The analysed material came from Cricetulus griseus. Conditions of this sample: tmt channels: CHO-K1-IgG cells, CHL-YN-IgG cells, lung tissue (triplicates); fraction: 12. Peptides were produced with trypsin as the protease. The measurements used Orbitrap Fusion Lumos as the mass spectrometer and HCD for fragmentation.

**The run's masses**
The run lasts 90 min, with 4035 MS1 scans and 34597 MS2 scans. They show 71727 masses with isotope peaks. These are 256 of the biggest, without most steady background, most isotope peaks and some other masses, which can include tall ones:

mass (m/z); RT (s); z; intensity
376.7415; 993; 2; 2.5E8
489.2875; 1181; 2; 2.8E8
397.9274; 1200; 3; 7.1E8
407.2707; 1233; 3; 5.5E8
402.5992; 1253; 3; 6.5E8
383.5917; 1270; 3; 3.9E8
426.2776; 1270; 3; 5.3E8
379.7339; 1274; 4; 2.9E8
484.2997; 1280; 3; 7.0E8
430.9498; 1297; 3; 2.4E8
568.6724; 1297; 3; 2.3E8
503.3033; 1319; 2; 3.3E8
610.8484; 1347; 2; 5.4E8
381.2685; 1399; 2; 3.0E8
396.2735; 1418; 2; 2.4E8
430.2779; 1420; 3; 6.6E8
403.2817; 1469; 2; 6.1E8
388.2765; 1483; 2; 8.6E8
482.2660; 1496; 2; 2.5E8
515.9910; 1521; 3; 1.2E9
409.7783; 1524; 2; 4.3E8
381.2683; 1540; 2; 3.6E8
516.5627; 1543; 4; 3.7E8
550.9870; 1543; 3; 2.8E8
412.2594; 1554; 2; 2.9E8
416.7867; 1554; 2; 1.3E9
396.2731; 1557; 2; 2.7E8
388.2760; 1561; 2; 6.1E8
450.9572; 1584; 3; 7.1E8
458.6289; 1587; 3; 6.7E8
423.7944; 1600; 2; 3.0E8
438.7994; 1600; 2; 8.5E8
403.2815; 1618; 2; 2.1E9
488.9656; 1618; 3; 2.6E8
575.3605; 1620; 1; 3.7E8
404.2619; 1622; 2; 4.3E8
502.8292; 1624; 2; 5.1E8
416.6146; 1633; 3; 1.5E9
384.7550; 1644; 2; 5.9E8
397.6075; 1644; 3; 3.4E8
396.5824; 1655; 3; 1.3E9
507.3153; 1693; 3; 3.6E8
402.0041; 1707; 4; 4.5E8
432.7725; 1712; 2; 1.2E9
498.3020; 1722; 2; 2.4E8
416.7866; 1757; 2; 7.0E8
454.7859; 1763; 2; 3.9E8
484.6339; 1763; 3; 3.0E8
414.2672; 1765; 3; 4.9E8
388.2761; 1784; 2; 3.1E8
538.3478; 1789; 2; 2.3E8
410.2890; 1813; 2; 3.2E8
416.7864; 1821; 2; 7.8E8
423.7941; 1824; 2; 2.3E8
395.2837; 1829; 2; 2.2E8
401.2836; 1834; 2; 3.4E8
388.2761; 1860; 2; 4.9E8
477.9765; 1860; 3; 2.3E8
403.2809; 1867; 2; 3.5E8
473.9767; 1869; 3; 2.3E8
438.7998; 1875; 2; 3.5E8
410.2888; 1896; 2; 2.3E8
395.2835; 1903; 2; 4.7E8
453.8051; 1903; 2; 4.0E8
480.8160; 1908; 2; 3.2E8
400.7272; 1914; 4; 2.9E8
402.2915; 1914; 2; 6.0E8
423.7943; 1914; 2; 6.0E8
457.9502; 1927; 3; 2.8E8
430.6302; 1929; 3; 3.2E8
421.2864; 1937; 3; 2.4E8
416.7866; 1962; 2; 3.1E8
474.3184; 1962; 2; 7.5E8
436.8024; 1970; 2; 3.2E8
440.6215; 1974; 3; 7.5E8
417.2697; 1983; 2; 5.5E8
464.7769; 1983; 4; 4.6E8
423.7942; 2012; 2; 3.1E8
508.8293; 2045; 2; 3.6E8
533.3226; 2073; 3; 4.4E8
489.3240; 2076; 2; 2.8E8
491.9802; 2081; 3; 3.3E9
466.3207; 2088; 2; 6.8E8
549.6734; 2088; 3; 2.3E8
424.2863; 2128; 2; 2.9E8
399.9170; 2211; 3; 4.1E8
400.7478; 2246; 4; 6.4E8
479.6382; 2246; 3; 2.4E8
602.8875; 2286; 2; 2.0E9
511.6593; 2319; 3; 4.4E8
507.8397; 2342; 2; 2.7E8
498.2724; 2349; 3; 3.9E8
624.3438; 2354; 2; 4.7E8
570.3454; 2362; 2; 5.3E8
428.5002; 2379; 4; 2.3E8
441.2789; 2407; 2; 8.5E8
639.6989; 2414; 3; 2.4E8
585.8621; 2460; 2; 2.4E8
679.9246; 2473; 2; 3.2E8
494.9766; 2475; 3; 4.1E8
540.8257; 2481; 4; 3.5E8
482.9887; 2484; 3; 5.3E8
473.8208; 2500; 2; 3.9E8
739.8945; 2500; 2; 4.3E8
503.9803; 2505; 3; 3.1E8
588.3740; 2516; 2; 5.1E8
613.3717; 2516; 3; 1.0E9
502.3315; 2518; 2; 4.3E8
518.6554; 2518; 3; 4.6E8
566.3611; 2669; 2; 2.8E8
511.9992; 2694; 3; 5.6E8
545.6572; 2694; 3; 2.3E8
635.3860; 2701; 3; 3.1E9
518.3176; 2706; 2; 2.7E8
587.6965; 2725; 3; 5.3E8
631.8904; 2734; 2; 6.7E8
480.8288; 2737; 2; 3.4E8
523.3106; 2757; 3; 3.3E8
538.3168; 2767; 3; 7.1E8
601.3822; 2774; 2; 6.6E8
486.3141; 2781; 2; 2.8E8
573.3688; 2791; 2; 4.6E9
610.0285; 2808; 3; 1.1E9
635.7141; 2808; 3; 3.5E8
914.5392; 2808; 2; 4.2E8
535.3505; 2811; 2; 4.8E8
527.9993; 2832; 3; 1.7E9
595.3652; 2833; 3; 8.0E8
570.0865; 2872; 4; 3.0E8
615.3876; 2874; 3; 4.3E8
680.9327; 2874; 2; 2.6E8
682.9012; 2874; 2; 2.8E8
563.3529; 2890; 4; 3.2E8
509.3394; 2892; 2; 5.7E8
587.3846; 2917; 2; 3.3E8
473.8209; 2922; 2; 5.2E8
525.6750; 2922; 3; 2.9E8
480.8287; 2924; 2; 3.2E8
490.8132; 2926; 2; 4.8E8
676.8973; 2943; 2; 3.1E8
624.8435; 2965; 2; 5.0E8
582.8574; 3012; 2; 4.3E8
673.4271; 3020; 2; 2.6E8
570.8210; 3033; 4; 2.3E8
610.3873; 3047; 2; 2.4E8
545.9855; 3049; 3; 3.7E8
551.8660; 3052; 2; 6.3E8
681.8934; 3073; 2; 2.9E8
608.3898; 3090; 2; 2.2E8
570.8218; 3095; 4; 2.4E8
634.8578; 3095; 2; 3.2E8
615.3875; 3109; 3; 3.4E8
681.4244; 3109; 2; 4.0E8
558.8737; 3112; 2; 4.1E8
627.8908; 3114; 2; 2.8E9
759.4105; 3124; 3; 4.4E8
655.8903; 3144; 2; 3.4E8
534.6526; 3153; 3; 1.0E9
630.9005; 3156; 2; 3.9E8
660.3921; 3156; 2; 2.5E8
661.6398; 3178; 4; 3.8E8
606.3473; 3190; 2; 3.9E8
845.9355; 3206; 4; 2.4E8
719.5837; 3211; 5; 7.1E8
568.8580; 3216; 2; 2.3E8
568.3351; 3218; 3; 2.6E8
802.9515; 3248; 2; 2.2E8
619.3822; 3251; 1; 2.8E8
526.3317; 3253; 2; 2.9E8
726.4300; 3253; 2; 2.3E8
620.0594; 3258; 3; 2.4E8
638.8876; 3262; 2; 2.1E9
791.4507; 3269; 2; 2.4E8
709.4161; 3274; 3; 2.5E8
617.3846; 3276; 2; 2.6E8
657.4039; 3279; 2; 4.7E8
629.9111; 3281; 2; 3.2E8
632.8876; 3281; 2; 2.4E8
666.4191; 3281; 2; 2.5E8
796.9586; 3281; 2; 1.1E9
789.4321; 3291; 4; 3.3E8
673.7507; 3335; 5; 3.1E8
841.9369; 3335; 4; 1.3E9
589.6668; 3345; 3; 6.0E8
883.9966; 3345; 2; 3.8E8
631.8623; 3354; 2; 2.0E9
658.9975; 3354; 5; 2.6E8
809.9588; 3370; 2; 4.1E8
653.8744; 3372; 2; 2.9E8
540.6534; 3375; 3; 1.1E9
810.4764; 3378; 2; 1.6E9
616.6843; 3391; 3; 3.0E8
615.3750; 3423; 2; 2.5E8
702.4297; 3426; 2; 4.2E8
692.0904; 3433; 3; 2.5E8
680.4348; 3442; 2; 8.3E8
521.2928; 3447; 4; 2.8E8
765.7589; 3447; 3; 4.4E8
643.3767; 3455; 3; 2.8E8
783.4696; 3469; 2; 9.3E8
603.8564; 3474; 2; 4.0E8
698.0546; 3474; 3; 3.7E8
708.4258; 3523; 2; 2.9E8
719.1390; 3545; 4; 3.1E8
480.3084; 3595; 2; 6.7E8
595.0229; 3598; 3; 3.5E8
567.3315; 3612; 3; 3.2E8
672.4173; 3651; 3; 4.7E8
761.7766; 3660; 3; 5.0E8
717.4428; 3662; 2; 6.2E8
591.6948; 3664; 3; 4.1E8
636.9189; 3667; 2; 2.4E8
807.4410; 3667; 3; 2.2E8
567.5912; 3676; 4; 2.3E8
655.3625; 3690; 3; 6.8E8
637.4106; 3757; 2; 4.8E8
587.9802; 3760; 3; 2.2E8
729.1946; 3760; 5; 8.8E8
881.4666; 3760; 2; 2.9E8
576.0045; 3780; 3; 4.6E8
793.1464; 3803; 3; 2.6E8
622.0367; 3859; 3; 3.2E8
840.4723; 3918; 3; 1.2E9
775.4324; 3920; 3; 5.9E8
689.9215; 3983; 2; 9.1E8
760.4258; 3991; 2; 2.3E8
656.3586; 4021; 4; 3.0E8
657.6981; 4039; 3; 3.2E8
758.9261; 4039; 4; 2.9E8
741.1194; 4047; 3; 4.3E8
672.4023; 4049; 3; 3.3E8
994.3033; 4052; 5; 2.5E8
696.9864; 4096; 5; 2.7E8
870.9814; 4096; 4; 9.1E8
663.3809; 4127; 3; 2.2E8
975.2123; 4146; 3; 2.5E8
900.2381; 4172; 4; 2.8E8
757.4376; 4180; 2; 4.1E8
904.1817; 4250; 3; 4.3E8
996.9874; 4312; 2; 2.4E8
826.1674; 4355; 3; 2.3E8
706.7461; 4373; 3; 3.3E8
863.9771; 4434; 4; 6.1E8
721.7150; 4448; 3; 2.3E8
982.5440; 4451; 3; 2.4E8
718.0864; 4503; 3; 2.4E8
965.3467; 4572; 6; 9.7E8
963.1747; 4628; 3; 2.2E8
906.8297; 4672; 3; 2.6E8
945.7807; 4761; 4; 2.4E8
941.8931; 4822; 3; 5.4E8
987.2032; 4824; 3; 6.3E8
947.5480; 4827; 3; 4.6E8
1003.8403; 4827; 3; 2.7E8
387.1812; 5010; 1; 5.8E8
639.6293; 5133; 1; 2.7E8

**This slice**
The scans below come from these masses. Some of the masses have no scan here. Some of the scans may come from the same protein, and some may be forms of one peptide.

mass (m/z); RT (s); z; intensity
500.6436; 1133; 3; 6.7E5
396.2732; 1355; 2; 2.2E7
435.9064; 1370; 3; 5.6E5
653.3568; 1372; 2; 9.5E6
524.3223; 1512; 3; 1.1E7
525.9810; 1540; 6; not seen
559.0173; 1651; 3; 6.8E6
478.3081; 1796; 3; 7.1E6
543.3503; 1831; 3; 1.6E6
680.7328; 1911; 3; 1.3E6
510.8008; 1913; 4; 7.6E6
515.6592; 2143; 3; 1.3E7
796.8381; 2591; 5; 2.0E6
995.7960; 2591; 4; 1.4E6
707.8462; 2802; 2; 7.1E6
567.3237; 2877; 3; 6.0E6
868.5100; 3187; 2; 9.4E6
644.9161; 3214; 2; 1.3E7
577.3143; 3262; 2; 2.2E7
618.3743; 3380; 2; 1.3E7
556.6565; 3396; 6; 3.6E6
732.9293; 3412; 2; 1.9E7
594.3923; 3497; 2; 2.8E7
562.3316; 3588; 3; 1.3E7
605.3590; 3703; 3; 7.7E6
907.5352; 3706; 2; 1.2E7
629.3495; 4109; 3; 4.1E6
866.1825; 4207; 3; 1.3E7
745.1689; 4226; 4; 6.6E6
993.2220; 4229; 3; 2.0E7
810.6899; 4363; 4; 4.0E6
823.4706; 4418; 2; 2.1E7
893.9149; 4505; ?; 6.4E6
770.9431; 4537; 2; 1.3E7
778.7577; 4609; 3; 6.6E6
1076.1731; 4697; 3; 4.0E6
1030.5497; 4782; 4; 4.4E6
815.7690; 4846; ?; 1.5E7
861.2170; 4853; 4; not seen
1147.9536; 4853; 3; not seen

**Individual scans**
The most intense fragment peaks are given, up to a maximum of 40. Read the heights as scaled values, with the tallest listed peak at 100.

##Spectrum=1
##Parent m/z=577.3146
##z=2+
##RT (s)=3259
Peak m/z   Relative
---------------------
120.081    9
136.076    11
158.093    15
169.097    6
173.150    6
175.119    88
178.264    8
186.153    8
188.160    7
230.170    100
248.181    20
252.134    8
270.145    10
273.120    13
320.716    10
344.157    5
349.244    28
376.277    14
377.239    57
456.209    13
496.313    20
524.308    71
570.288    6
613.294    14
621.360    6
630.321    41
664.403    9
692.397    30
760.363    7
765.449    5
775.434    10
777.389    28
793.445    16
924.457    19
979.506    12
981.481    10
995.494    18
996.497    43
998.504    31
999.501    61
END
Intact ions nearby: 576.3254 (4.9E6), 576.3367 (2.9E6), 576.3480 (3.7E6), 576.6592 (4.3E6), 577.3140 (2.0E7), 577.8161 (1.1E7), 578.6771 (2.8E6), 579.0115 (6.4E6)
Possible sequences:
- [TMT6plex]-FFPATADR: confident
Fragment ions:
y1: 175.119
y6: 630.321
y7: 777.389
b1: 377.239
b2: 524.308
b3: 621.360
b4: 692.397
b5: 793.445
b7: 979.506
y1-NH3: 158.093
y2-NH3: 273.120
y3-NH3: 344.157
y6-NH3: 613.294
y7-NH3: 760.363
b5-H2O: 775.434
a1: 349.244
a2: 496.313
a4: 664.403
a5: 765.449
PA internal: 169.097
PAT-H2O internal: 252.134
PAT internal: 270.145
PATAD internal: 456.209
immonium F: 120.081
cleaved tag: 230.170

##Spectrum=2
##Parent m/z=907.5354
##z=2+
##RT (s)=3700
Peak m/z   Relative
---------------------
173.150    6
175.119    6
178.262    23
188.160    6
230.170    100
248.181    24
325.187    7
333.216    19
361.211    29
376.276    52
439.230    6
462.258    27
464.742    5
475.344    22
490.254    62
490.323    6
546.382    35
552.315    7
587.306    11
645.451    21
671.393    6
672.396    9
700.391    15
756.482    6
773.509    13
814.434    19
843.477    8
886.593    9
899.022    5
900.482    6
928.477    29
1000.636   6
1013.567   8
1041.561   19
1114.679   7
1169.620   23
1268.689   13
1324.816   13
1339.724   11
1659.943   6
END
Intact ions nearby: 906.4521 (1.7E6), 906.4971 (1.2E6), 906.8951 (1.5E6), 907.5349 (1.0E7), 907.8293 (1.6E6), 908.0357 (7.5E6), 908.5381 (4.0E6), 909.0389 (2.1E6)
Possible sequences:
- [TMT6plex]-MEPLNNLQVAVK[TMT6plex]: confident
Fragment ions:
y1: 376.276
y2: 475.344
y3: 546.382
y4: 645.451
y5: 773.509
y6: 886.593
y7: 1000.636
y8: 1114.679
y10: 1324.816
b1: 361.211
b2: 490.254
b3: 587.306
b4: 700.391
b5: 814.434
b6: 928.477
b7: 1041.561
b8: 1169.620
b9: 1268.689
b10: 1339.724
y5-NH3: 756.482
a1: 333.216
a2: 462.258
a4: 672.396
a6: 900.482
a7: 1013.567
prec-NH3++: 899.022
PLN internal: 325.187
PLNN internal: 439.230
PLNNL internal: 552.315
cleaved tag: 230.170

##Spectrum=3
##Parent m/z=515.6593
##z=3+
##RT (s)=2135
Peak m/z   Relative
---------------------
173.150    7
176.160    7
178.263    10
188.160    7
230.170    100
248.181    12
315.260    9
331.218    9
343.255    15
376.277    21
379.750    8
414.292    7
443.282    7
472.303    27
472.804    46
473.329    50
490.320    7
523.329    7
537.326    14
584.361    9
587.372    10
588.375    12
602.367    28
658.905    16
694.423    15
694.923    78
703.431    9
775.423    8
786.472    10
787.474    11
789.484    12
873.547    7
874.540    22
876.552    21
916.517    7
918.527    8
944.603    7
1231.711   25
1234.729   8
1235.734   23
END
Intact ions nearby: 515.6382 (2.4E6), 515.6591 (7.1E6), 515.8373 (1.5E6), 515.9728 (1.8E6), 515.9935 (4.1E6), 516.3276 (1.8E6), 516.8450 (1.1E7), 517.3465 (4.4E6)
Possible sequences:
- [TMT6plex]-LAK[TMT6plex]GDEPK[TMT6plex]: confident
Fragment ions:
y1: 376.277
y2: 473.329
y3: 602.367
b1: 343.255
b2: 414.292
b5++: 472.303
y3-H2O: 584.361
a1: 315.260
cleaved tag: 230.170

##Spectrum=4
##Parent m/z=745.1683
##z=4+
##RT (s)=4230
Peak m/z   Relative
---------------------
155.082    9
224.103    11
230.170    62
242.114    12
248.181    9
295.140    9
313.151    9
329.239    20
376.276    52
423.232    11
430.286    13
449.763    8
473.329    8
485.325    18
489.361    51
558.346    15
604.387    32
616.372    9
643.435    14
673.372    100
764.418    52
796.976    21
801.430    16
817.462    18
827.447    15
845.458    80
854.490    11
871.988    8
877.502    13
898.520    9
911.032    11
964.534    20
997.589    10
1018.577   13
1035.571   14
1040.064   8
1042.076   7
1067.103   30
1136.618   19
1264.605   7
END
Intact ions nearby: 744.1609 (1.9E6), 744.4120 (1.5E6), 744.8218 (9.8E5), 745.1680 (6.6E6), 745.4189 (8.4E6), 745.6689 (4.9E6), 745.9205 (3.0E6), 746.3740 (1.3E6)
Possible sequences:
- [TMT6plex]-VTQDATPGSALDK[TMT6plex]VTASLC[Carbamidomethyl]DLK[TMT6plex]: confident
Fragment ions:
y1: 376.276
y2: 489.361
y3: 604.387
y4: 764.418
y5: 877.502
y6: 964.534
y7: 1035.571
y8: 1136.618
y10++: 796.976
y11++: 854.490
y12++: 911.032
y15++: 1018.577
y16++: 1067.103
b1: 329.239
b2: 430.286
b3: 558.346
b4: 673.372
b6: 845.458
b13++: 871.988
b6-H2O: 827.447
b17-H2O++: 1042.076
a6: 817.462
PG internal: 155.082
PGS-H2O internal: 224.103
PGS internal: 242.114
PGSA internal: 313.151
cleaved tag: 230.170

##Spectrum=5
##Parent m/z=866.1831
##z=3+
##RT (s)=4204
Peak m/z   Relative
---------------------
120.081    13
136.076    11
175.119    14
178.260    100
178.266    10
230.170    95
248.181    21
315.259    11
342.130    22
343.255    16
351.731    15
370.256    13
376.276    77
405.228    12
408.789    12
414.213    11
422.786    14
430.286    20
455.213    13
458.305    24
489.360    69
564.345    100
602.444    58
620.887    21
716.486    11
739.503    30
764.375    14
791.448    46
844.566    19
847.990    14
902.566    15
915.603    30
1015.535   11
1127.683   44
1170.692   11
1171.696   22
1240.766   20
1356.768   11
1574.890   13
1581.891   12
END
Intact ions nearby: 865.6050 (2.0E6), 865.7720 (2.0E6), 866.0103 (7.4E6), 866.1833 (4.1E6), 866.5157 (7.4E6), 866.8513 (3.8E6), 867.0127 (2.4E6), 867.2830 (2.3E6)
Possible sequences:
- [TMT6plex]-SK[TMT6plex]GLAPDLPEDLYHLIK[TMT6plex]: leaning
- [TMT6plex]-SK[TMT6plex]GLAPDIPEDLYHLIK[TMT6plex]: doubtful
Fragment ions for the first candidate:
y1: 376.276
y2: 489.360
y3: 602.444
y4: 739.503
y4++: 370.256
y5: 902.566
y9: 1356.768
b4: 844.566
b4++: 422.786
b5: 915.603
b5++: 458.305
b7: 1127.683
b7++: 564.345
b8: 1240.766
b8++: 620.887
b11: 1581.891
b11++: 791.448
b12++: 847.990
PED internal: 342.130
LYH internal: 414.213
DLPE internal: 455.213
immonium Y: 136.076
cleaved tag: 230.170

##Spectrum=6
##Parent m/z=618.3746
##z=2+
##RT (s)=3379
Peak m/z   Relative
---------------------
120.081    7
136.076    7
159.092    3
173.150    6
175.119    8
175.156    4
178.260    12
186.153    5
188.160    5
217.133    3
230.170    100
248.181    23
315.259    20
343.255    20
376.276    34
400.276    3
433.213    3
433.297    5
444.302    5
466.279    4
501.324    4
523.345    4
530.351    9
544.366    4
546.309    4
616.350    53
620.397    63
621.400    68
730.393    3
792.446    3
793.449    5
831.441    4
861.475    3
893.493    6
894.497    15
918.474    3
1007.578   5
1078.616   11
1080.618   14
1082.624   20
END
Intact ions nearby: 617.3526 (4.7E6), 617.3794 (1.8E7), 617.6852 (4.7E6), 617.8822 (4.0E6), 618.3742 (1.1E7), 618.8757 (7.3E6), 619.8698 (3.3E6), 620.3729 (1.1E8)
Possible sequences:
- [TMT6plex]-ITGDPFK[TMT6plex]: confident
Fragment ions:
y1: 376.276
y2: 523.345
y3: 620.397
y5: 792.446
y6: 893.493
b1: 343.255
b2: 444.302
b3: 501.324
b4: 616.350
a1: 315.259
immonium F: 120.081
cleaved tag: 230.170

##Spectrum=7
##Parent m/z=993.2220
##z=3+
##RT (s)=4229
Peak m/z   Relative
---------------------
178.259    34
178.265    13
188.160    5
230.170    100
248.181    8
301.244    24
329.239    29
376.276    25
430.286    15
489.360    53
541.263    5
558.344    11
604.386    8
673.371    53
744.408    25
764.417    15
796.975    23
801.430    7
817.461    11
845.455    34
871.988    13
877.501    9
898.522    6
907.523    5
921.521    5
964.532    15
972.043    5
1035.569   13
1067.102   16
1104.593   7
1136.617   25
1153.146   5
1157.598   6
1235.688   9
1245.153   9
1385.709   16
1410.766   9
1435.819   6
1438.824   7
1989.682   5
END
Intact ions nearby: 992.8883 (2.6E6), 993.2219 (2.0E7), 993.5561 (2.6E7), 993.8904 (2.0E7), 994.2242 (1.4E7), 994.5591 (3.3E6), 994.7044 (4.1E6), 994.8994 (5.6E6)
Same neutral mass as scan 4, at another charge and at about the same time. Shared peaks include scan 4's y3, y4, y5, y6, y7, y8, y10++ and y16++.
Possible sequences:
- [TMT6plex]-VTQDATPGSALDK[TMT6plex]VTASLC[Carbamidomethyl]DLK[TMT6plex]: confident
Fragment ions:
y1: 376.276
y2: 489.360
y3: 604.386
y4: 764.417
y5: 877.501
y6: 964.532
y7: 1035.569
y8: 1136.617
y9: 1235.688
y10++: 796.975
y16++: 1067.102
y18++: 1153.146
b1: 329.239
b2: 430.286
b3: 558.344
b4: 673.371
b5: 744.408
b6: 845.455
b10: 1157.598
b12: 1385.709
b13++: 871.988
b14++: 921.521
b15++: 972.043
b20++: 1245.153
a1: 301.244
a6: 817.461
PGSALD internal: 541.263
cleaved tag: 230.170

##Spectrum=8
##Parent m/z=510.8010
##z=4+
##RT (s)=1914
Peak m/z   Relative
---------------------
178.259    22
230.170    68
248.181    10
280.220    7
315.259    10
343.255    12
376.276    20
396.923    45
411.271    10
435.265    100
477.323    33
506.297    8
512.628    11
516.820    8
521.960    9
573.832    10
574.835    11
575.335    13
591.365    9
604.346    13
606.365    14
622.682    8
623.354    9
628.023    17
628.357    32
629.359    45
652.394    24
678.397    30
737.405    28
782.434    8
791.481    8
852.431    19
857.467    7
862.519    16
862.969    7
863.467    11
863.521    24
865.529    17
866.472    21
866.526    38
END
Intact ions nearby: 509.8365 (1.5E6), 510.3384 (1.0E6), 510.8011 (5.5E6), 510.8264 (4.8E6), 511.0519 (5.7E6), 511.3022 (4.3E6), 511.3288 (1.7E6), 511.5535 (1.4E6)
Possible sequences:
- [TMT6plex]-K[TMT6plex]K[TMT6plex]EDDMETK[TMT6plex]: confident
Fragment ions:
y1: 376.276
y2: 477.323
y3: 606.365
y4: 737.405
y5: 852.431
b4+++: 396.923
b5++: 652.394
b5+++: 435.265
b7++: 782.434
b7+++: 521.960
prec-H2O++++: 506.297
cleaved tag: 230.170

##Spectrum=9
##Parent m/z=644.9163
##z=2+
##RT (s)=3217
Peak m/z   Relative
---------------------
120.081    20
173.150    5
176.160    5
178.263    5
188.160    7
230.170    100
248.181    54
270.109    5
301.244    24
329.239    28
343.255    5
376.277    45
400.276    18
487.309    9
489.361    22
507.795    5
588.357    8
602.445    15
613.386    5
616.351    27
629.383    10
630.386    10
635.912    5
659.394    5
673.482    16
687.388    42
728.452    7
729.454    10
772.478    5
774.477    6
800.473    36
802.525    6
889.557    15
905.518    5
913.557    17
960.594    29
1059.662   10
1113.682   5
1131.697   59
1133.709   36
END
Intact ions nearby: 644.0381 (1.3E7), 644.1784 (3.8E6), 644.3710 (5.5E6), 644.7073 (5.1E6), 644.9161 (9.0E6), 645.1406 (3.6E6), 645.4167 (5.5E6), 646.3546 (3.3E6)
Possible sequences:
- [TMT6plex]-VASEALLK[TMT6plex]: confident
Fragment ions:
y1: 376.277
y2: 489.361
y3: 602.445
y4: 673.482
y5: 802.525
y6: 889.557
y7: 960.594
b1: 329.239
b2: 400.276
b3: 487.309
b4: 616.351
b5: 687.388
b6: 800.473
b7: 913.557
a1: 301.244
a4: 588.357
a5: 659.394
a6: 772.478
prec-H2O++: 635.912
cleaved tag: 230.170

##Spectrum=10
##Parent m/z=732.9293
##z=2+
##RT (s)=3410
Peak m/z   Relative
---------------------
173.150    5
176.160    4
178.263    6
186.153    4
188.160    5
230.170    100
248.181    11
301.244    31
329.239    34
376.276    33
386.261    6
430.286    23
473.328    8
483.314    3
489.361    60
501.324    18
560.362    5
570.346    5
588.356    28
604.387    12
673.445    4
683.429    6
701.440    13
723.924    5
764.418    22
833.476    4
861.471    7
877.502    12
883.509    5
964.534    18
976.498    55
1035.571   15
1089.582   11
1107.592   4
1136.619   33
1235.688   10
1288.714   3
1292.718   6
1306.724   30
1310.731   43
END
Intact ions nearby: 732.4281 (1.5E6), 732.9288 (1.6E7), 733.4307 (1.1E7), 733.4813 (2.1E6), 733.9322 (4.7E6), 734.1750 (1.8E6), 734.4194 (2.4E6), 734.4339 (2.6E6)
Relative to scan 4, the neutral mass is about 1512.80 Da lighter. Recurring here: that scan's y1, y2, y3, y4, y5, y6, y7 and y8.
Possible sequences:
- [TMT6plex]-VTASLC[Carbamidomethyl]DLK[TMT6plex]: confident
Fragment ions:
y1: 376.276
y2: 489.361
y3: 604.387
y4: 764.418
y5: 877.502
y6: 964.534
y7: 1035.571
y8: 1136.619
b1: 329.239
b2: 430.286
b3: 501.324
b4: 588.356
b5: 701.440
b6: 861.471
b7: 976.498
b8: 1089.582
b3-H2O: 483.314
b4-H2O: 570.346
b5-H2O: 683.429
a1: 301.244
a3: 473.328
a4: 560.362
a5: 673.445
a6: 833.476
prec-H2O++: 723.924
cleaved tag: 230.170

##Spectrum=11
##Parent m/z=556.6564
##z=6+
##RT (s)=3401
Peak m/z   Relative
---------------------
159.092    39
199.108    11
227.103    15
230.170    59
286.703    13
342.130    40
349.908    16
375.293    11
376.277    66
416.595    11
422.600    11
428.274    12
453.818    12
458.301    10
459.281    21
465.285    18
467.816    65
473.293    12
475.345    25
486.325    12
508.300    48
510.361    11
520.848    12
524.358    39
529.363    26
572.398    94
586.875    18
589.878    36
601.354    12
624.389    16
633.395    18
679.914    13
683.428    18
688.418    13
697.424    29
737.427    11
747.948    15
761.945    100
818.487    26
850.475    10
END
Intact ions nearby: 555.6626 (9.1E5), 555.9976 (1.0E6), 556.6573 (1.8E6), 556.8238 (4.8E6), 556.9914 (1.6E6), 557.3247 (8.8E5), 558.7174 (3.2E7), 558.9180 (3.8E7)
Possible sequences:
- [TMT6plex]-IK[TMT6plex]PHLMSQELPEDWDK[TMT6plex]QPVK[TMT6plex]: confident
Fragment ions:
y1: 376.277
y2: 475.345
y3: 572.398
y3++: 286.703
y5++: 529.363
y6++: 586.875
y7++: 679.914
y8++: 737.427
y10++: 850.475
b4++: 467.816
b5++: 524.358
b5+++: 349.908
b6++: 589.878
b7++: 633.395
b7+++: 422.600
b8++: 697.424
b8+++: 465.285
b9++: 761.945
b9+++: 508.300
b10++: 818.487
y4-NH3: 683.428
y5-NH3++: 520.848
b7-H2O++: 624.389
b8-H2O++: 688.418
PE-CO internal: 199.108
PE internal: 227.103
PED internal: 342.130
DK[TMT6plex] internal: 473.293
K[TMT6plex]Q internal: 486.325
DK[TMT6plex]Q internal: 601.354
immonium W: 159.092
cleaved tag: 230.170

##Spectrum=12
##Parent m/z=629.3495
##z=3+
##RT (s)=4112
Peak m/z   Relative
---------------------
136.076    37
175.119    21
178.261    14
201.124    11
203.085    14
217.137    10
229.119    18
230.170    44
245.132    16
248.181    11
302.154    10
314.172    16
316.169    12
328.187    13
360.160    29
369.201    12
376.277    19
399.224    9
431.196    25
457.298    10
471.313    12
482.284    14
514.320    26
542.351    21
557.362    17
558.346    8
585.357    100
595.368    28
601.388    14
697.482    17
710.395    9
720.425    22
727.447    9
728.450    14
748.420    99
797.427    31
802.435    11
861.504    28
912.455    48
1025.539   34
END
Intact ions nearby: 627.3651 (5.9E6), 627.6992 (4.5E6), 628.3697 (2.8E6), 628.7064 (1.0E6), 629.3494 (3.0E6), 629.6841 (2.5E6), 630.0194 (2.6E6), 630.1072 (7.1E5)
Possible sequences:
- [TMT6plex]-NLGAYIIDSDLLGHR: confident
Fragment ions:
y1: 175.119
y3: 369.201
y4: 482.284
y5: 595.368
y6: 710.395
y7: 797.427
y8: 912.455
y9: 1025.539
b2: 457.298
b3: 514.320
b4: 585.357
b5: 748.420
b6: 861.504
a4: 557.362
a5: 720.425
ID-CO internal: 201.124
ID internal: 229.119
DLLG internal: 399.224
immonium Y: 136.076
cleaved tag: 230.170

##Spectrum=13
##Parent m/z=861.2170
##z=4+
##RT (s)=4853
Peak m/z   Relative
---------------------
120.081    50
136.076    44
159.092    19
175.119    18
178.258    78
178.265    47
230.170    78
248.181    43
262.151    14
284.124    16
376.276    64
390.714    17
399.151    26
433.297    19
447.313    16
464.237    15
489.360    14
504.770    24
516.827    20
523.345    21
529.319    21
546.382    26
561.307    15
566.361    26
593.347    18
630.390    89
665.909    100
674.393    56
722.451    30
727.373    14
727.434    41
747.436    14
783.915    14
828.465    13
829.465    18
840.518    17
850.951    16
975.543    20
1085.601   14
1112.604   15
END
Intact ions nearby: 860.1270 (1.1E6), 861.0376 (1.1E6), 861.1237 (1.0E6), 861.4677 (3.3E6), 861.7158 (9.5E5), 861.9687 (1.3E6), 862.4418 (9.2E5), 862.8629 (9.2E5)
Possible sequences:
- [TMT6plex]-TGPAATTLSDTAAAETLIDSSEVAVIGFFK[TMT6plex]: tentative
Fragment ions:
y1: 376.276
y2: 523.345
y4: 727.434
y5: 840.518
b7: 829.465
immonium F: 120.081
cleaved tag: 230.170

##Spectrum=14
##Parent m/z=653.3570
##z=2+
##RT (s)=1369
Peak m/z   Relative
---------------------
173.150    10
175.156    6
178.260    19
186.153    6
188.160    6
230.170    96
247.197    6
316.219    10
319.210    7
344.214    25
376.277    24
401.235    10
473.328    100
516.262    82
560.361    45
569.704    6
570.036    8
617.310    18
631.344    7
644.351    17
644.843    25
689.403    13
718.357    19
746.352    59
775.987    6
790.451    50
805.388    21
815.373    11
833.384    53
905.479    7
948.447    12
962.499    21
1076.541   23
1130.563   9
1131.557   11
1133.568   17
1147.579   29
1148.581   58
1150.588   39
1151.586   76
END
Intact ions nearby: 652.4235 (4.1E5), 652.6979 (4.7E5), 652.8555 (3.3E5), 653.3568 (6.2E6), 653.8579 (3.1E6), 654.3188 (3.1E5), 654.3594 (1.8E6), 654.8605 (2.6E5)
Possible sequences:
- [TMT6plex]-NGDTESPK[TMT6plex]: confident
Fragment ions:
y1: 376.277
y2: 473.328
y3: 560.361
y4: 689.403
y5: 790.451
y6: 905.479
y7: 962.499
b1: 344.214
b2: 401.235
b3: 516.262
b4: 617.310
b5: 746.352
b6: 833.384
b6-H2O: 815.373
a1: 316.219
a5: 718.357
a6: 805.388
prec-H2O++: 644.351
prec-NH3++: 644.843
cleaved tag: 230.170

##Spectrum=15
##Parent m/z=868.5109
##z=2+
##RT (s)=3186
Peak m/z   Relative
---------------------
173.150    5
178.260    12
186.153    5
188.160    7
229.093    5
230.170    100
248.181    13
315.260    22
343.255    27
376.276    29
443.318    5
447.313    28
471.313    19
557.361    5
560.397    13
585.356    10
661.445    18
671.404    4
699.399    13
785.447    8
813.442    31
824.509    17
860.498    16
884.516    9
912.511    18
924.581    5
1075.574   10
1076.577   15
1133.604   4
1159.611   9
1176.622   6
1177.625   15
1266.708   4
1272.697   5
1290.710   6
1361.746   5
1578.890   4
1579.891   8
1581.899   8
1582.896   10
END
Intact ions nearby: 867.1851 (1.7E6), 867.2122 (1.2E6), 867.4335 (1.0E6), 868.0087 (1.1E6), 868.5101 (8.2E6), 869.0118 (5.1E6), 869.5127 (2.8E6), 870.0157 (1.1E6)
Possible sequences:
- [TMT6plex]-LQNNNVYTIAK[TMT6plex]: confident
Fragment ions:
y1: 376.276
y2: 447.313
y3: 560.397
y4: 661.445
y5: 824.509
b1: 343.255
b2: 471.313
b3: 585.356
b4: 699.399
b5: 813.442
b6: 912.511
b7: 1075.574
b8: 1176.622
a1: 315.260
a2: 443.318
a3: 557.361
a4: 671.404
a5: 785.447
a6: 884.516
NN internal: 229.093
cleaved tag: 230.170

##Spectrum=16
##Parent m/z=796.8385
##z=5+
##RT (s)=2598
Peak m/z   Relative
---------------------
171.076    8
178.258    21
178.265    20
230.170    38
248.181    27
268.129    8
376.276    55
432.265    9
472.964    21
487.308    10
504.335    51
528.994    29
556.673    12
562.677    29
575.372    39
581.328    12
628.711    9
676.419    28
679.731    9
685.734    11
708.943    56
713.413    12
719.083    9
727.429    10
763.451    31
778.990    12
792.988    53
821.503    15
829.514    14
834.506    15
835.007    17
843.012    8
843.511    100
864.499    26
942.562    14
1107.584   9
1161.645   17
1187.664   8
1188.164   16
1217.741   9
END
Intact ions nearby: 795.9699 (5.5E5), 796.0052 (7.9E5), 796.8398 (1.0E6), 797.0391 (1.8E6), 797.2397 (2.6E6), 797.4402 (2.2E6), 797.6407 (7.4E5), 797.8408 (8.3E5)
Possible sequences:
- [TMT6plex]-K[TMT6plex]K[TMT6plex]QETNPATPTSTTSNILASDGGETSTAQK[TMT6plex]: fairly confident
Fragment ions:
y1: 376.276
y2: 504.335
y3: 575.372
y4: 676.419
y5: 763.451
y6: 864.499
y9: 1107.584
b6++: 708.943
b6+++: 472.964
b8++: 792.988
b8+++: 528.994
b9++: 843.511
b9+++: 562.677
b11++: 942.562
b11+++: 628.711
b16++: 1187.664
y2-NH3: 487.308
b9-H2O++: 834.506
cleaved tag: 230.170
b9-H2O++ iso1: 835.007
b16++ iso1: 1188.164

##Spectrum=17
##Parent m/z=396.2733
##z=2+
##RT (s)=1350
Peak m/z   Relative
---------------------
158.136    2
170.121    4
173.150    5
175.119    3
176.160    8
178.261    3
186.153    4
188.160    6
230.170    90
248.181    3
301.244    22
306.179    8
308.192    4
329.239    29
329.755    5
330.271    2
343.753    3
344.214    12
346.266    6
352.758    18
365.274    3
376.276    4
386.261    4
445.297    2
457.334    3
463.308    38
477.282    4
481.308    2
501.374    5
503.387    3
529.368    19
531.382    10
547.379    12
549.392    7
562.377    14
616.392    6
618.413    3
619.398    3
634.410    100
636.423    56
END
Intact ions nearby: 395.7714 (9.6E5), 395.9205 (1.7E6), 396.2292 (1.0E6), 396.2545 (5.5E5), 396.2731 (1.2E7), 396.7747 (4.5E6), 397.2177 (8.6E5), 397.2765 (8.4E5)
Possible sequences: no reliable match

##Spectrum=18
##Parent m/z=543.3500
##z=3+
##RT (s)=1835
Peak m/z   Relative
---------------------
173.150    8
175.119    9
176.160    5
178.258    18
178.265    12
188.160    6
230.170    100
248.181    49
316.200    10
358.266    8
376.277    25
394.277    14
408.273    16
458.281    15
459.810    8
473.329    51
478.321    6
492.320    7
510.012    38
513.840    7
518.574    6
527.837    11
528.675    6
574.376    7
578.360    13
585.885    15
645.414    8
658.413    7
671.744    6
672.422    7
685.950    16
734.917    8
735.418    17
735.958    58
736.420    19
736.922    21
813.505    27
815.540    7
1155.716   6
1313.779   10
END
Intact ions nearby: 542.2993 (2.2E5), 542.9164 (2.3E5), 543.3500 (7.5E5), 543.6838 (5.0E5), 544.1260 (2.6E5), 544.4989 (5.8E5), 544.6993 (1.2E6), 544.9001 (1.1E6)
Possible sequences:
- [TMT6plex]-K[Succinyl]K[TMT6plex]PAATPK[TMT6plex]: fairly confident
Fragment ions:
y1: 376.277
y2: 473.329
y3: 574.376
y4: 645.414
y6: 813.505
y7++: 585.885
b1: 458.281
b2: 815.540
b2++: 408.273
b4++: 492.320
b5++: 527.837
b6: 1155.716
b6++: 578.360
y1-H2O: 358.266
cleaved tag: 230.170

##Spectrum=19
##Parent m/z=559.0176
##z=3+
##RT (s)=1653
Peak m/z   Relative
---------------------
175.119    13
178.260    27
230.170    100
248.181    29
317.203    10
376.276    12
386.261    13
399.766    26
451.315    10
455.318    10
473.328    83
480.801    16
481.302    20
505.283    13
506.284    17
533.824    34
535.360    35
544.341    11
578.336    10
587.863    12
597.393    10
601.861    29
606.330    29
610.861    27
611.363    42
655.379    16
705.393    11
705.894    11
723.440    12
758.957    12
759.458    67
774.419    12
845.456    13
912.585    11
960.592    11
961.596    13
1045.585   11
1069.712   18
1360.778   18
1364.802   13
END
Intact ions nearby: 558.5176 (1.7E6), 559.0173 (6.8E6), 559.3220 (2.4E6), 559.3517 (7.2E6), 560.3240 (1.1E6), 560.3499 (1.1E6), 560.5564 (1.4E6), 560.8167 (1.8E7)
Possible sequences:
- [TMT6plex]-STSTPAAK[TMT6plex]PK[TMT6plex]: confident
Fragment ions:
y1: 376.276
y2: 473.328
y4++: 451.315
y6: 1069.712
y6++: 535.360
b1: 317.203
b3: 505.283
b4: 606.330
b6: 774.419
b7: 845.456
b8++: 601.861
y2-H2O: 455.318
a4: 578.336
PAAK[TMT6plex] internal: 597.393
cleaved tag: 230.170

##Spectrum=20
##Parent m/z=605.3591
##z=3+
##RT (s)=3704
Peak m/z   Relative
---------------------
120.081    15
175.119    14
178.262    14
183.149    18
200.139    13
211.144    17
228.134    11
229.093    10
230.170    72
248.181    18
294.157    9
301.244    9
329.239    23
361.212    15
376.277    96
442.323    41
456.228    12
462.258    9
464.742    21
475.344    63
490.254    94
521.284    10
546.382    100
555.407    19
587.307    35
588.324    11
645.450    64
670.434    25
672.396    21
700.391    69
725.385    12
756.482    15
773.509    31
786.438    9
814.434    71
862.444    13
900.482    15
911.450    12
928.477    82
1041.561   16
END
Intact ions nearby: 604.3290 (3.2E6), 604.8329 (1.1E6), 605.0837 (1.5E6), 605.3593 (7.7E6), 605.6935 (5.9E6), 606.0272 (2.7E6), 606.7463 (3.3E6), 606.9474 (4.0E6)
The same neutral mass as scan 2, in a different charge state and at about the same time. The peaks in common include that scan's b5, b6, b7, y1, y2, y3, y4 and y5.
Possible sequences:
- [TMT6plex]-MEPLNNLQVAVK[TMT6plex]: confident
Fragment ions:
y1: 376.277
y2: 475.344
y3: 546.382
y4: 645.450
y5: 773.509
b1: 361.212
b2: 490.254
b3: 587.307
b4: 700.391
b5: 814.434
b6: 928.477
b7: 1041.561
y5-NH3: 756.482
b6-NH3: 911.450
a2: 462.258
a4: 672.396
a5: 786.438
a6: 900.482
PL-CO internal: 183.149
LN-CO internal: 200.139
PL internal: 211.144
LN internal: 228.134
NN internal: 229.093
cleaved tag: 230.170

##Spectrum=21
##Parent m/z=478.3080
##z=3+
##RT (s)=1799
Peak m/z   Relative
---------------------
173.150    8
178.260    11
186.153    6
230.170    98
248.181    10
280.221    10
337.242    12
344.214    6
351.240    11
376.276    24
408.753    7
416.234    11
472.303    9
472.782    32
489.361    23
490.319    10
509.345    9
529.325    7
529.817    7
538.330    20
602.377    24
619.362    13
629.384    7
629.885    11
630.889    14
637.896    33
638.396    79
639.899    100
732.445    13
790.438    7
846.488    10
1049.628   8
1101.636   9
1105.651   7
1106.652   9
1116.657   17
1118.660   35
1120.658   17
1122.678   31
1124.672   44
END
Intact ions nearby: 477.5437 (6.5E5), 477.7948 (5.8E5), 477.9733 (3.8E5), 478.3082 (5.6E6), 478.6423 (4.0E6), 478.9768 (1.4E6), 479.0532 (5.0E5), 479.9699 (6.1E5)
Possible sequences:
- [TMT6plex]-NK[TMT6plex]AGDIK[TMT6plex]: fairly confident
Fragment ions:
y1: 376.276
y2: 489.361
y5: 732.445
b1: 344.214
b2++: 351.240
b5++: 472.782
b6++: 529.325
prec-H2O+++: 472.303
cleaved tag: 230.170

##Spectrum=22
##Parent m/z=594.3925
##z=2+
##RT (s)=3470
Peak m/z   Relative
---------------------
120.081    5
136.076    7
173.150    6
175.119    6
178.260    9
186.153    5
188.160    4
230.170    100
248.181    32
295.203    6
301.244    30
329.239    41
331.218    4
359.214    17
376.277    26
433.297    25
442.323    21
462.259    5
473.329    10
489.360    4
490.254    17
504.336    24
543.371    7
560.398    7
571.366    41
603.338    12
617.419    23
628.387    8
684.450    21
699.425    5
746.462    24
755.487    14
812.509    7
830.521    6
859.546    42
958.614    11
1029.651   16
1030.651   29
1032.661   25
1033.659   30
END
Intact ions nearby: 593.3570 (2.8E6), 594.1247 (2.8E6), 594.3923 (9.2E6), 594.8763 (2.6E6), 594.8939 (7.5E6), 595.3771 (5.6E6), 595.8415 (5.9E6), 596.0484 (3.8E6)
Possible sequences:
- [TMT6plex]-VLELAGK[TMT6plex]: tentative
- [TMT6plex]-VIELAGK[TMT6plex]: tentative
Fragment ions for the first candidate:
y1: 376.277
y2: 433.297
y3: 504.336
y4: 617.419
y5: 746.462
y6: 859.546
b1: 329.239
b2: 442.323
b3: 571.366
b4: 684.450
b5: 755.487
b6: 812.509
a1: 301.244
a3: 543.371
cleaved tag: 230.170

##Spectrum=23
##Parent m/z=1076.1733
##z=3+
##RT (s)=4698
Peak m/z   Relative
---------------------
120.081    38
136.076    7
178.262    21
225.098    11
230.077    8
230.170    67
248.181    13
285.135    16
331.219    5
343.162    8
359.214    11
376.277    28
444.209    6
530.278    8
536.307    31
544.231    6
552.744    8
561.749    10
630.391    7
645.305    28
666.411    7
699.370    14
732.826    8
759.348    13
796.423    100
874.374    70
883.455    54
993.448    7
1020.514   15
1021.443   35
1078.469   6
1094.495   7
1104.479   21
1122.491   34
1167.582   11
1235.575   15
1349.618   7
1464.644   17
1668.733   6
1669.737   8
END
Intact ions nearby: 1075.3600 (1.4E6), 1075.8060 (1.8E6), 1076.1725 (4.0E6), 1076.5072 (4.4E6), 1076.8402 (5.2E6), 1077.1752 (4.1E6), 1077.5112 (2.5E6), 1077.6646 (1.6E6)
Possible sequences:
- [TMT6plex]-EGNDNDFTLNDFGFMIFHSPYC[Carbamidomethyl]K[TMT6plex]: confident
Fragment ions:
y1: 376.277
y2: 536.307
y3: 699.370
y4: 796.423
y5: 883.455
y6: 1020.514
y7: 1167.582
b1: 359.214
b3: 530.278
b4: 645.305
b5: 759.348
b6: 874.374
b7: 1021.443
b8: 1122.491
b9: 1235.575
b10: 1349.618
b11: 1464.644
b13: 1668.733
b8-H2O: 1104.479
a1: 331.219
a7: 993.448
a8: 1094.495
HS internal: 225.098
ND internal: 230.077
FH internal: 285.135
LND internal: 343.162
TLND internal: 444.209
immonium F: 120.081
immonium Y: 136.076
cleaved tag: 230.170
b13 iso1: 1669.737

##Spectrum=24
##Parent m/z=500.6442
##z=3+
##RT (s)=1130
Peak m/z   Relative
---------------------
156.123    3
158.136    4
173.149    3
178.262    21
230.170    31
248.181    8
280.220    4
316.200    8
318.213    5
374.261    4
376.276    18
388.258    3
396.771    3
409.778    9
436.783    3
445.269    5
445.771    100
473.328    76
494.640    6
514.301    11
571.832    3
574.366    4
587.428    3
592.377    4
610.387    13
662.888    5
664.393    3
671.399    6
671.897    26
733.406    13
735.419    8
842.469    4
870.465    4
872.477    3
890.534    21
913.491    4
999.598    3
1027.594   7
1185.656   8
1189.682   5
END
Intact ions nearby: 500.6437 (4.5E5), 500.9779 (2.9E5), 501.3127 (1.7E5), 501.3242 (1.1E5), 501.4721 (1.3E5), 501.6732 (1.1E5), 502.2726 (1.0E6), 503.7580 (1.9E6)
Possible sequences:
- [TMT6plex]-K[TMT6plex]STDHPK[TMT6plex]: confident
Fragment ions:
y1: 376.276
y2: 473.328
y3: 610.387
y6: 913.491
b1: 587.428
b3++: 388.258
b4: 890.534
b4++: 445.771
b5: 1027.594
b5++: 514.301
y3-H2O: 592.377
a5: 999.598
prec-H2O+++: 494.640
cleaved tag: 230.170

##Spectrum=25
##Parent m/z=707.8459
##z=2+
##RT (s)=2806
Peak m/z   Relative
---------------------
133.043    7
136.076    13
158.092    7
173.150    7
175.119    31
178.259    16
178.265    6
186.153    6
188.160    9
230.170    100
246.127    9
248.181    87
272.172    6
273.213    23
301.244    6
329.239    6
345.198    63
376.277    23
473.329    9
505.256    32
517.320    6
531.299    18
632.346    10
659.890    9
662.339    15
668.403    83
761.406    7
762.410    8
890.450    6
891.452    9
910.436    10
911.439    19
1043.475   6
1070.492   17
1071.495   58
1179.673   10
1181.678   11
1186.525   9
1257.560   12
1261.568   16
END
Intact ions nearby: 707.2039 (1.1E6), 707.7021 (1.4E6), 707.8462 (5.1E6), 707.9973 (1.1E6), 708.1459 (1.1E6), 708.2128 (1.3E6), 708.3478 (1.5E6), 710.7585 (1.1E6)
Possible sequences:
- [TMT6plex]-N[Deamidated]SLSYDC[Carbamidomethyl]IGR: leaning
Fragment ions:
y1: 175.119
y4: 505.256
y9: 1070.492
b1: 345.198
b4: 632.346
b6: 910.436
y1-NH3: 158.092
a3: 517.320
immonium C(cam): 133.043
immonium Y: 136.076
cleaved tag: 230.170

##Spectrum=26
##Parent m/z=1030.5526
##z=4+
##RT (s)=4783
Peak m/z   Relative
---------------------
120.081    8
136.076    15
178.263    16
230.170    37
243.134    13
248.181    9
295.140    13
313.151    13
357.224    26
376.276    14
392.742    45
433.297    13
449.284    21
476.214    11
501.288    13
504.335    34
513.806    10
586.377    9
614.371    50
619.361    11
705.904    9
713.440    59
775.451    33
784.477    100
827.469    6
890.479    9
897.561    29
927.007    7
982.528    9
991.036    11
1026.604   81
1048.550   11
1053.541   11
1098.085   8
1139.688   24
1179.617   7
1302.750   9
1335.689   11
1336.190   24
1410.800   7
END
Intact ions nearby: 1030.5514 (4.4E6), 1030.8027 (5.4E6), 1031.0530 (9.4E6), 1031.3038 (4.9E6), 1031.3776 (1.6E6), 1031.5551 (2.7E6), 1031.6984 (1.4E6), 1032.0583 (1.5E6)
Possible sequences:
- [TMT6plex]-DVGIVALEIYFPSQYVDQAELEK[TMT6plex]YDGVDAGK[TMT6plex]: confident
Fragment ions:
y1: 376.276
y2: 433.297
y3: 504.335
y4: 619.361
y6: 775.451
y7: 890.479
y8: 1053.541
y9: 1410.800
y9++: 705.904
y13++: 927.007
y14++: 991.036
y15++: 1048.550
y16++: 1098.085
y17++: 1179.617
y20++: 1335.689
b3: 501.288
b4: 614.371
b5: 713.440
b6: 784.477
b7: 897.561
b8: 1026.604
b9: 1139.688
b10: 1302.750
y14-NH3++: 982.528
a4: 586.377
LE internal: 243.134
PSQ-H2O internal: 295.140
PSQ internal: 313.151
PSQY internal: 476.214
immonium F: 120.081
immonium Y: 136.076
cleaved tag: 230.170
y20++ iso1: 1336.190

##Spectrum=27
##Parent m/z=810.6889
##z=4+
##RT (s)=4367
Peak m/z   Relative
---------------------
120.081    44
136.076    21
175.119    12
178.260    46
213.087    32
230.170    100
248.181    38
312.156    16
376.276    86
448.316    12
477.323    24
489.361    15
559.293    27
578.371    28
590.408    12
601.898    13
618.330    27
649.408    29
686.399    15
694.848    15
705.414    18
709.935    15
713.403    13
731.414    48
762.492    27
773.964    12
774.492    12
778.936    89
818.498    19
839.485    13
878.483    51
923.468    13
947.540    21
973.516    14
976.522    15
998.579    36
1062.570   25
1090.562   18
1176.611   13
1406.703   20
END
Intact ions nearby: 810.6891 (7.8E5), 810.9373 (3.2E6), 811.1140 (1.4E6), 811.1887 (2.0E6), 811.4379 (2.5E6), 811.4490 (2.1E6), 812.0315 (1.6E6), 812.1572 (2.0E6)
Possible sequences:
- [TMT6plex]-DVSSLFPDVVNC[Carbamidomethyl]MQTDNLELK[TMT6plex]K[TMT6plex]: fairly confident
Fragment ions:
y1: 376.276
y6++: 601.898
y8++: 709.935
y9++: 773.964
y10++: 839.485
y12++: 976.522
b4: 618.330
b5: 731.414
b6: 878.483
b8: 1090.562
b5-H2O: 713.403
a8: 1062.570
PDV internal: 312.156
immonium F: 120.081
cleaved tag: 230.170

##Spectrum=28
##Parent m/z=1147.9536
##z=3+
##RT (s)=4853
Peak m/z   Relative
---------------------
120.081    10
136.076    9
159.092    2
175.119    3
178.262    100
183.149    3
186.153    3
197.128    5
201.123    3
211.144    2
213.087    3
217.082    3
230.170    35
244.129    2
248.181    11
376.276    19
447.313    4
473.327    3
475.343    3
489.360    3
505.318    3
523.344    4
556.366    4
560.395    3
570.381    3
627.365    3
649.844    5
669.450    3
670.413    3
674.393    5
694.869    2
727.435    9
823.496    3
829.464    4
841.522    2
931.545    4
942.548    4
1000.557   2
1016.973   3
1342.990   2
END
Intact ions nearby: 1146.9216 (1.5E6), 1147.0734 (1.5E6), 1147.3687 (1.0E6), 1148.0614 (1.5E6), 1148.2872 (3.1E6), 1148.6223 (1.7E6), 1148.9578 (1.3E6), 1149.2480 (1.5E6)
Possible sequences:
- [TMT6plex]-TGPAATTLSDTAAAETLIDSSEVAVIGFFK[TMT6plex]: tentative
Fragment ions:
y1: 376.276
y2: 523.344
y3: 670.413
y4: 727.435
b5: 627.365
b7: 829.464
b8: 942.548
y5-NH3: 823.496
immonium F: 120.081
cleaved tag: 230.170

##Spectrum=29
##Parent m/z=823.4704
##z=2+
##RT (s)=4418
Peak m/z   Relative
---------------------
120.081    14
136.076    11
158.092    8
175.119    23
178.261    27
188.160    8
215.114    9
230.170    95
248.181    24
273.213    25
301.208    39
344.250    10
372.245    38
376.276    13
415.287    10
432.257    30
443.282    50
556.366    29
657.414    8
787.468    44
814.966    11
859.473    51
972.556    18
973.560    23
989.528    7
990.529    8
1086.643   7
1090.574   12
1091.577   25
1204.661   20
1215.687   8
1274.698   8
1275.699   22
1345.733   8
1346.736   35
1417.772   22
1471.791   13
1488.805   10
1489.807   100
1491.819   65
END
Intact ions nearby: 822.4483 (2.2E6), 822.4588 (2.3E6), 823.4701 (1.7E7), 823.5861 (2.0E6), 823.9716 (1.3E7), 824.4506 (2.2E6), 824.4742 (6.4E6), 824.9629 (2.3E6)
Possible sequences:
- [TMT6plex]-AAAITSDLLESLGR: confident
Fragment ions:
y1: 175.119
y4: 432.257
y7: 787.468
y9: 989.528
y10: 1090.574
y12: 1274.698
y13: 1345.733
b1: 301.208
b2: 372.245
b3: 443.282
b4: 556.366
b5: 657.414
b7: 859.473
b8: 972.556
y1-NH3: 158.092
y2-NH3: 215.114
a1: 273.213
a2: 344.250
a3: 415.287
cleaved tag: 230.170

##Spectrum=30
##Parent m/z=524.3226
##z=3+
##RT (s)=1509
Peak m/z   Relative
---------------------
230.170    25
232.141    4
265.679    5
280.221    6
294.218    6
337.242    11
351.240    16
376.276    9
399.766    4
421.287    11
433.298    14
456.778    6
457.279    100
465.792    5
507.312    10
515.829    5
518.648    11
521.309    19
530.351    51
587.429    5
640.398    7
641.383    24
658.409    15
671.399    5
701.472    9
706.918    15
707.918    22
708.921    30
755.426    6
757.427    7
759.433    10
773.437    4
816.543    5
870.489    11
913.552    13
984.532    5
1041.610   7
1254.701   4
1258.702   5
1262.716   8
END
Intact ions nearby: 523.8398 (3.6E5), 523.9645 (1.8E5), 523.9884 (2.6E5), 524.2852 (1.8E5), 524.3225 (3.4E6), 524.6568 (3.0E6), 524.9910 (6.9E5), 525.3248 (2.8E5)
Possible sequences:
- [TMT6plex]-K[TMT6plex]NPDQPGK[TMT6plex]: confident
Fragment ions:
y1: 376.276
y2: 433.298
y3: 530.351
y3++: 265.679
y4: 658.409
y5: 773.437
y6: 870.489
y7: 984.532
b1: 587.429
b1++: 294.218
b2: 701.472
b2++: 351.240
b3++: 399.766
b4: 913.552
b4++: 457.279
b5: 1041.610
b5++: 521.309
y4-H2O: 640.398
y4-NH3: 641.383
y5-H2O: 755.426
prec-NH3+++: 518.648
cleaved tag: 230.170

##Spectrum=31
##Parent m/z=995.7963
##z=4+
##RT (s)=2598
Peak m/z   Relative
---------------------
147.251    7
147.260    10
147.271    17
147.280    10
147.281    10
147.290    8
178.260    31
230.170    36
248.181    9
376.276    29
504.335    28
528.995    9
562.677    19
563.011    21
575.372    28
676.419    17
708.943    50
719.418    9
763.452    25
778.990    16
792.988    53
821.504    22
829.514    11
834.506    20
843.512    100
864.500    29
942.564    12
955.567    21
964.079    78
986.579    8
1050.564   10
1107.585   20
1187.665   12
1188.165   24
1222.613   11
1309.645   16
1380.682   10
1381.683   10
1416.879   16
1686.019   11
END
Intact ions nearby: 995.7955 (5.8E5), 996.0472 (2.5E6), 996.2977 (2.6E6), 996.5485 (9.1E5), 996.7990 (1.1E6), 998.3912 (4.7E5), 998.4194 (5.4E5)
The same neutral mass as scan 16, at another charge and at about the same time. The peaks in common include scan 16's b16++, y1, y2, y3, y4, y5, y6 and y9.
Possible sequences:
- [TMT6plex]-K[TMT6plex]K[TMT6plex]QETNPATPTSTTSNILASDGGETSTAQK[TMT6plex]: confident
Fragment ions:
y1: 376.276
y2: 504.335
y3: 575.372
y4: 676.419
y5: 763.452
y6: 864.500
y8: 1050.564
y9: 1107.585
y10: 1222.613
y11: 1309.645
y12: 1380.682
b6: 1416.879
b6++: 708.943
b8++: 792.988
b8+++: 528.995
b9: 1686.019
b9++: 843.512
b9+++: 562.677
b11++: 942.564
b16++: 1187.665
y26-NH3++: 1381.683
b9-H2O++: 834.506
cleaved tag: 230.170
b9+++ iso1: 563.011
b16++ iso1: 1188.165

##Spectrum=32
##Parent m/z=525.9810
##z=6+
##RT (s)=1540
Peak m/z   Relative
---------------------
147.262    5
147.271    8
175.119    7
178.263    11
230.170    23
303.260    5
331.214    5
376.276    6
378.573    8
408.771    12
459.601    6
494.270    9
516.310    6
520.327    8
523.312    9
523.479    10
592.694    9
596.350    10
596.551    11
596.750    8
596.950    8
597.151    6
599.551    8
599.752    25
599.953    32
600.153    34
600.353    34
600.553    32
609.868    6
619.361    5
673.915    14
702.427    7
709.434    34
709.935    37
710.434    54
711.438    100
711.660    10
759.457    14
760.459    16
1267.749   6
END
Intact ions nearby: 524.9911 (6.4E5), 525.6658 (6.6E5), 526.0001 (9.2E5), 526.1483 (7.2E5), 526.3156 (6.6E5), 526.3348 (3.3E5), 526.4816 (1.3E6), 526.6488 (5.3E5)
Possible sequences: not identified

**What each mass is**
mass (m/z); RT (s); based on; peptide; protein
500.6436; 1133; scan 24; [TMT6plex]-K[TMT6plex]STDHPK[TMT6plex]; Histone H1.0 (G3I501)
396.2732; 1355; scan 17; not assigned; -
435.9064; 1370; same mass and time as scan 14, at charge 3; [TMT6plex]-NGDTESPK[TMT6plex]; a variant or close relative of P4HB
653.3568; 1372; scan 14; [TMT6plex]-NGDTESPK[TMT6plex]; a variant or close relative of P4HB
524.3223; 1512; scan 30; [TMT6plex]-K[TMT6plex]NPDQPGK[TMT6plex]; Mphosph10
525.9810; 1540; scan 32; not assigned; -
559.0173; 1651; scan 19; [TMT6plex]-STSTPAAK[TMT6plex]PK[TMT6plex]; Histone H1.0 (G3I501)
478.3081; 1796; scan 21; [TMT6plex]-NK[TMT6plex]AGDIK[TMT6plex]; Mphosph10
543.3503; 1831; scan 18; [TMT6plex]-K[Succinyl]K[TMT6plex]PAATPK[TMT6plex]; Histone H1.0 (G3I501)
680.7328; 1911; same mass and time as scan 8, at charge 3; [TMT6plex]-K[TMT6plex]K[TMT6plex]EDDMETK[TMT6plex]; Protein phosphatase methylesterase 1 (A0A8C2LK96)
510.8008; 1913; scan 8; [TMT6plex]-K[TMT6plex]K[TMT6plex]EDDMETK[TMT6plex]; Protein phosphatase methylesterase 1 (A0A8C2LK96)
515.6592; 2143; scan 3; [TMT6plex]-LAK[TMT6plex]GDEPK[TMT6plex]; Histone H1.0 (G3I501)
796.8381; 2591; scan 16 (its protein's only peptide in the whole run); [TMT6plex]-K[TMT6plex]K[TMT6plex]QETNPATPTSTTSNILASDGGETSTAQK[TMT6plex]; Interferon-activable protein 204 isoform X2 (A0A9J7G2X0) (rests on one peptide)
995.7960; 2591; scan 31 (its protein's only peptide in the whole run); [TMT6plex]-K[TMT6plex]K[TMT6plex]QETNPATPTSTTSNILASDGGETSTAQK[TMT6plex]; Interferon-activable protein 204 isoform X2 (A0A9J7G2X0) (rests on one peptide)
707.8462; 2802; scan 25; [TMT6plex]-N[Deamidated]SLSYDC[Carbamidomethyl]IGR (uncertain); HMGCS1, if the peptide is right
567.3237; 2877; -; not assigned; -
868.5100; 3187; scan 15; [TMT6plex]-LQNNNVYTIAK[TMT6plex]; AP-1 complex subunit beta-1-like isoform 1 (A0A061I0H5)
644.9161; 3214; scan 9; [TMT6plex]-VASEALLK[TMT6plex]; Postn
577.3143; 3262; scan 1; [TMT6plex]-FFPATADR; P4HB
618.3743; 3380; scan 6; [TMT6plex]-ITGDPFK[TMT6plex]; Fubp3
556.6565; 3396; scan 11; [TMT6plex]-IK[TMT6plex]PHLMSQELPEDWDK[TMT6plex]QPVK[TMT6plex]; P4HB
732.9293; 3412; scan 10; [TMT6plex]-VTASLC[Carbamidomethyl]DLK[TMT6plex]; HMGCS1
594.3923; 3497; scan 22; [TMT6plex]-VLELAGK[TMT6plex] (I or L uncertain); Postn
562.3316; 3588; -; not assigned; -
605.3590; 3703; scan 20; [TMT6plex]-MEPLNNLQVAVK[TMT6plex]; AP-1 complex subunit beta-1-like isoform 1 (A0A061I0H5)
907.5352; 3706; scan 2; [TMT6plex]-MEPLNNLQVAVK[TMT6plex]; AP-1 complex subunit beta-1-like isoform 1 (A0A061I0H5)
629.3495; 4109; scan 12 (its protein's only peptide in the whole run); [TMT6plex]-NLGAYIIDSDLLGHR; Coasy (rests on one peptide)
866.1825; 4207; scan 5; [TMT6plex]-SK[TMT6plex]GLAPDLPEDLYHLIK[TMT6plex] (I or L uncertain); RPS13
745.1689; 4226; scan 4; [TMT6plex]-VTQDATPGSALDK[TMT6plex]VTASLC[Carbamidomethyl]DLK[TMT6plex]; HMGCS1
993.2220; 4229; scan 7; [TMT6plex]-VTQDATPGSALDK[TMT6plex]VTASLC[Carbamidomethyl]DLK[TMT6plex]; HMGCS1
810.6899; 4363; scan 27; [TMT6plex]-DVSSLFPDVVNC[Carbamidomethyl]MQTDNLELK[TMT6plex]K[TMT6plex]; AP-1 complex subunit beta-1-like isoform 1 (A0A061I0H5)
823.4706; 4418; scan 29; [TMT6plex]-AAAITSDLLESLGR; Postn
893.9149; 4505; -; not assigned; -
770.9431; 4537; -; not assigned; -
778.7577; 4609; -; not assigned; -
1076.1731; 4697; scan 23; [TMT6plex]-EGNDNDFTLNDFGFMIFHSPYC[Carbamidomethyl]K[TMT6plex]; a variant or close relative of HMGCS1
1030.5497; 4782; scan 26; [TMT6plex]-DVGIVALEIYFPSQYVDQAELEK[TMT6plex]YDGVDAGK[TMT6plex]; HMGCS1
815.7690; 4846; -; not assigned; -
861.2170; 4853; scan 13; [TMT6plex]-TGPAATTLSDTAAAETLIDSSEVAVIGFFK[TMT6plex] (uncertain); P4HB, if the peptide is right
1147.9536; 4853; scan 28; [TMT6plex]-TGPAATTLSDTAAAETLIDSSEVAVIGFFK[TMT6plex] (uncertain); P4HB, if the peptide is right

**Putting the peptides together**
- Scans 1, 11 and 14: 3 peptides of Protein disulfide-isomerase (P4HB, Q8R4U2) or of its close relatives. Scans 13 and 28 may belong here too.
- Scans 2, 15, 20 and 27: 3 peptides of AP-1 complex subunit beta-1-like isoform 1 (H671_7g18640, A0A061I0H5). These scans cover residues 46-67, 811-822 and 909-919 of its 978 residues.
- Scans 3, 18, 19 and 24: 4 peptides of Histone H1.0 (LOC100752547, G3I501). These scans cover residues 5-14, 21-27, 95-102 and 148-155 of its 194 residues.
- Scans 4, 7, 10, 23 and 26: 4 peptides of Hydroxymethylglutaryl-CoA synthase, cytoplasmic (HMGCS1, P13704) or of its close relatives. Scan 25 may belong here too.
- Scans 9, 22 and 29: 3 peptides of Periostin (Postn, A0A061IL27). These scans cover residues 252-265, 295-302 and 373-379 of its 836 residues.
- Scans 21 and 30: 2 peptides of U3 small nucleolar ribonucleoprotein protein MPP10 (Mphosph10, A0A061IAD5). These scans cover residues 557-563 and 601-608 of its 680 residues.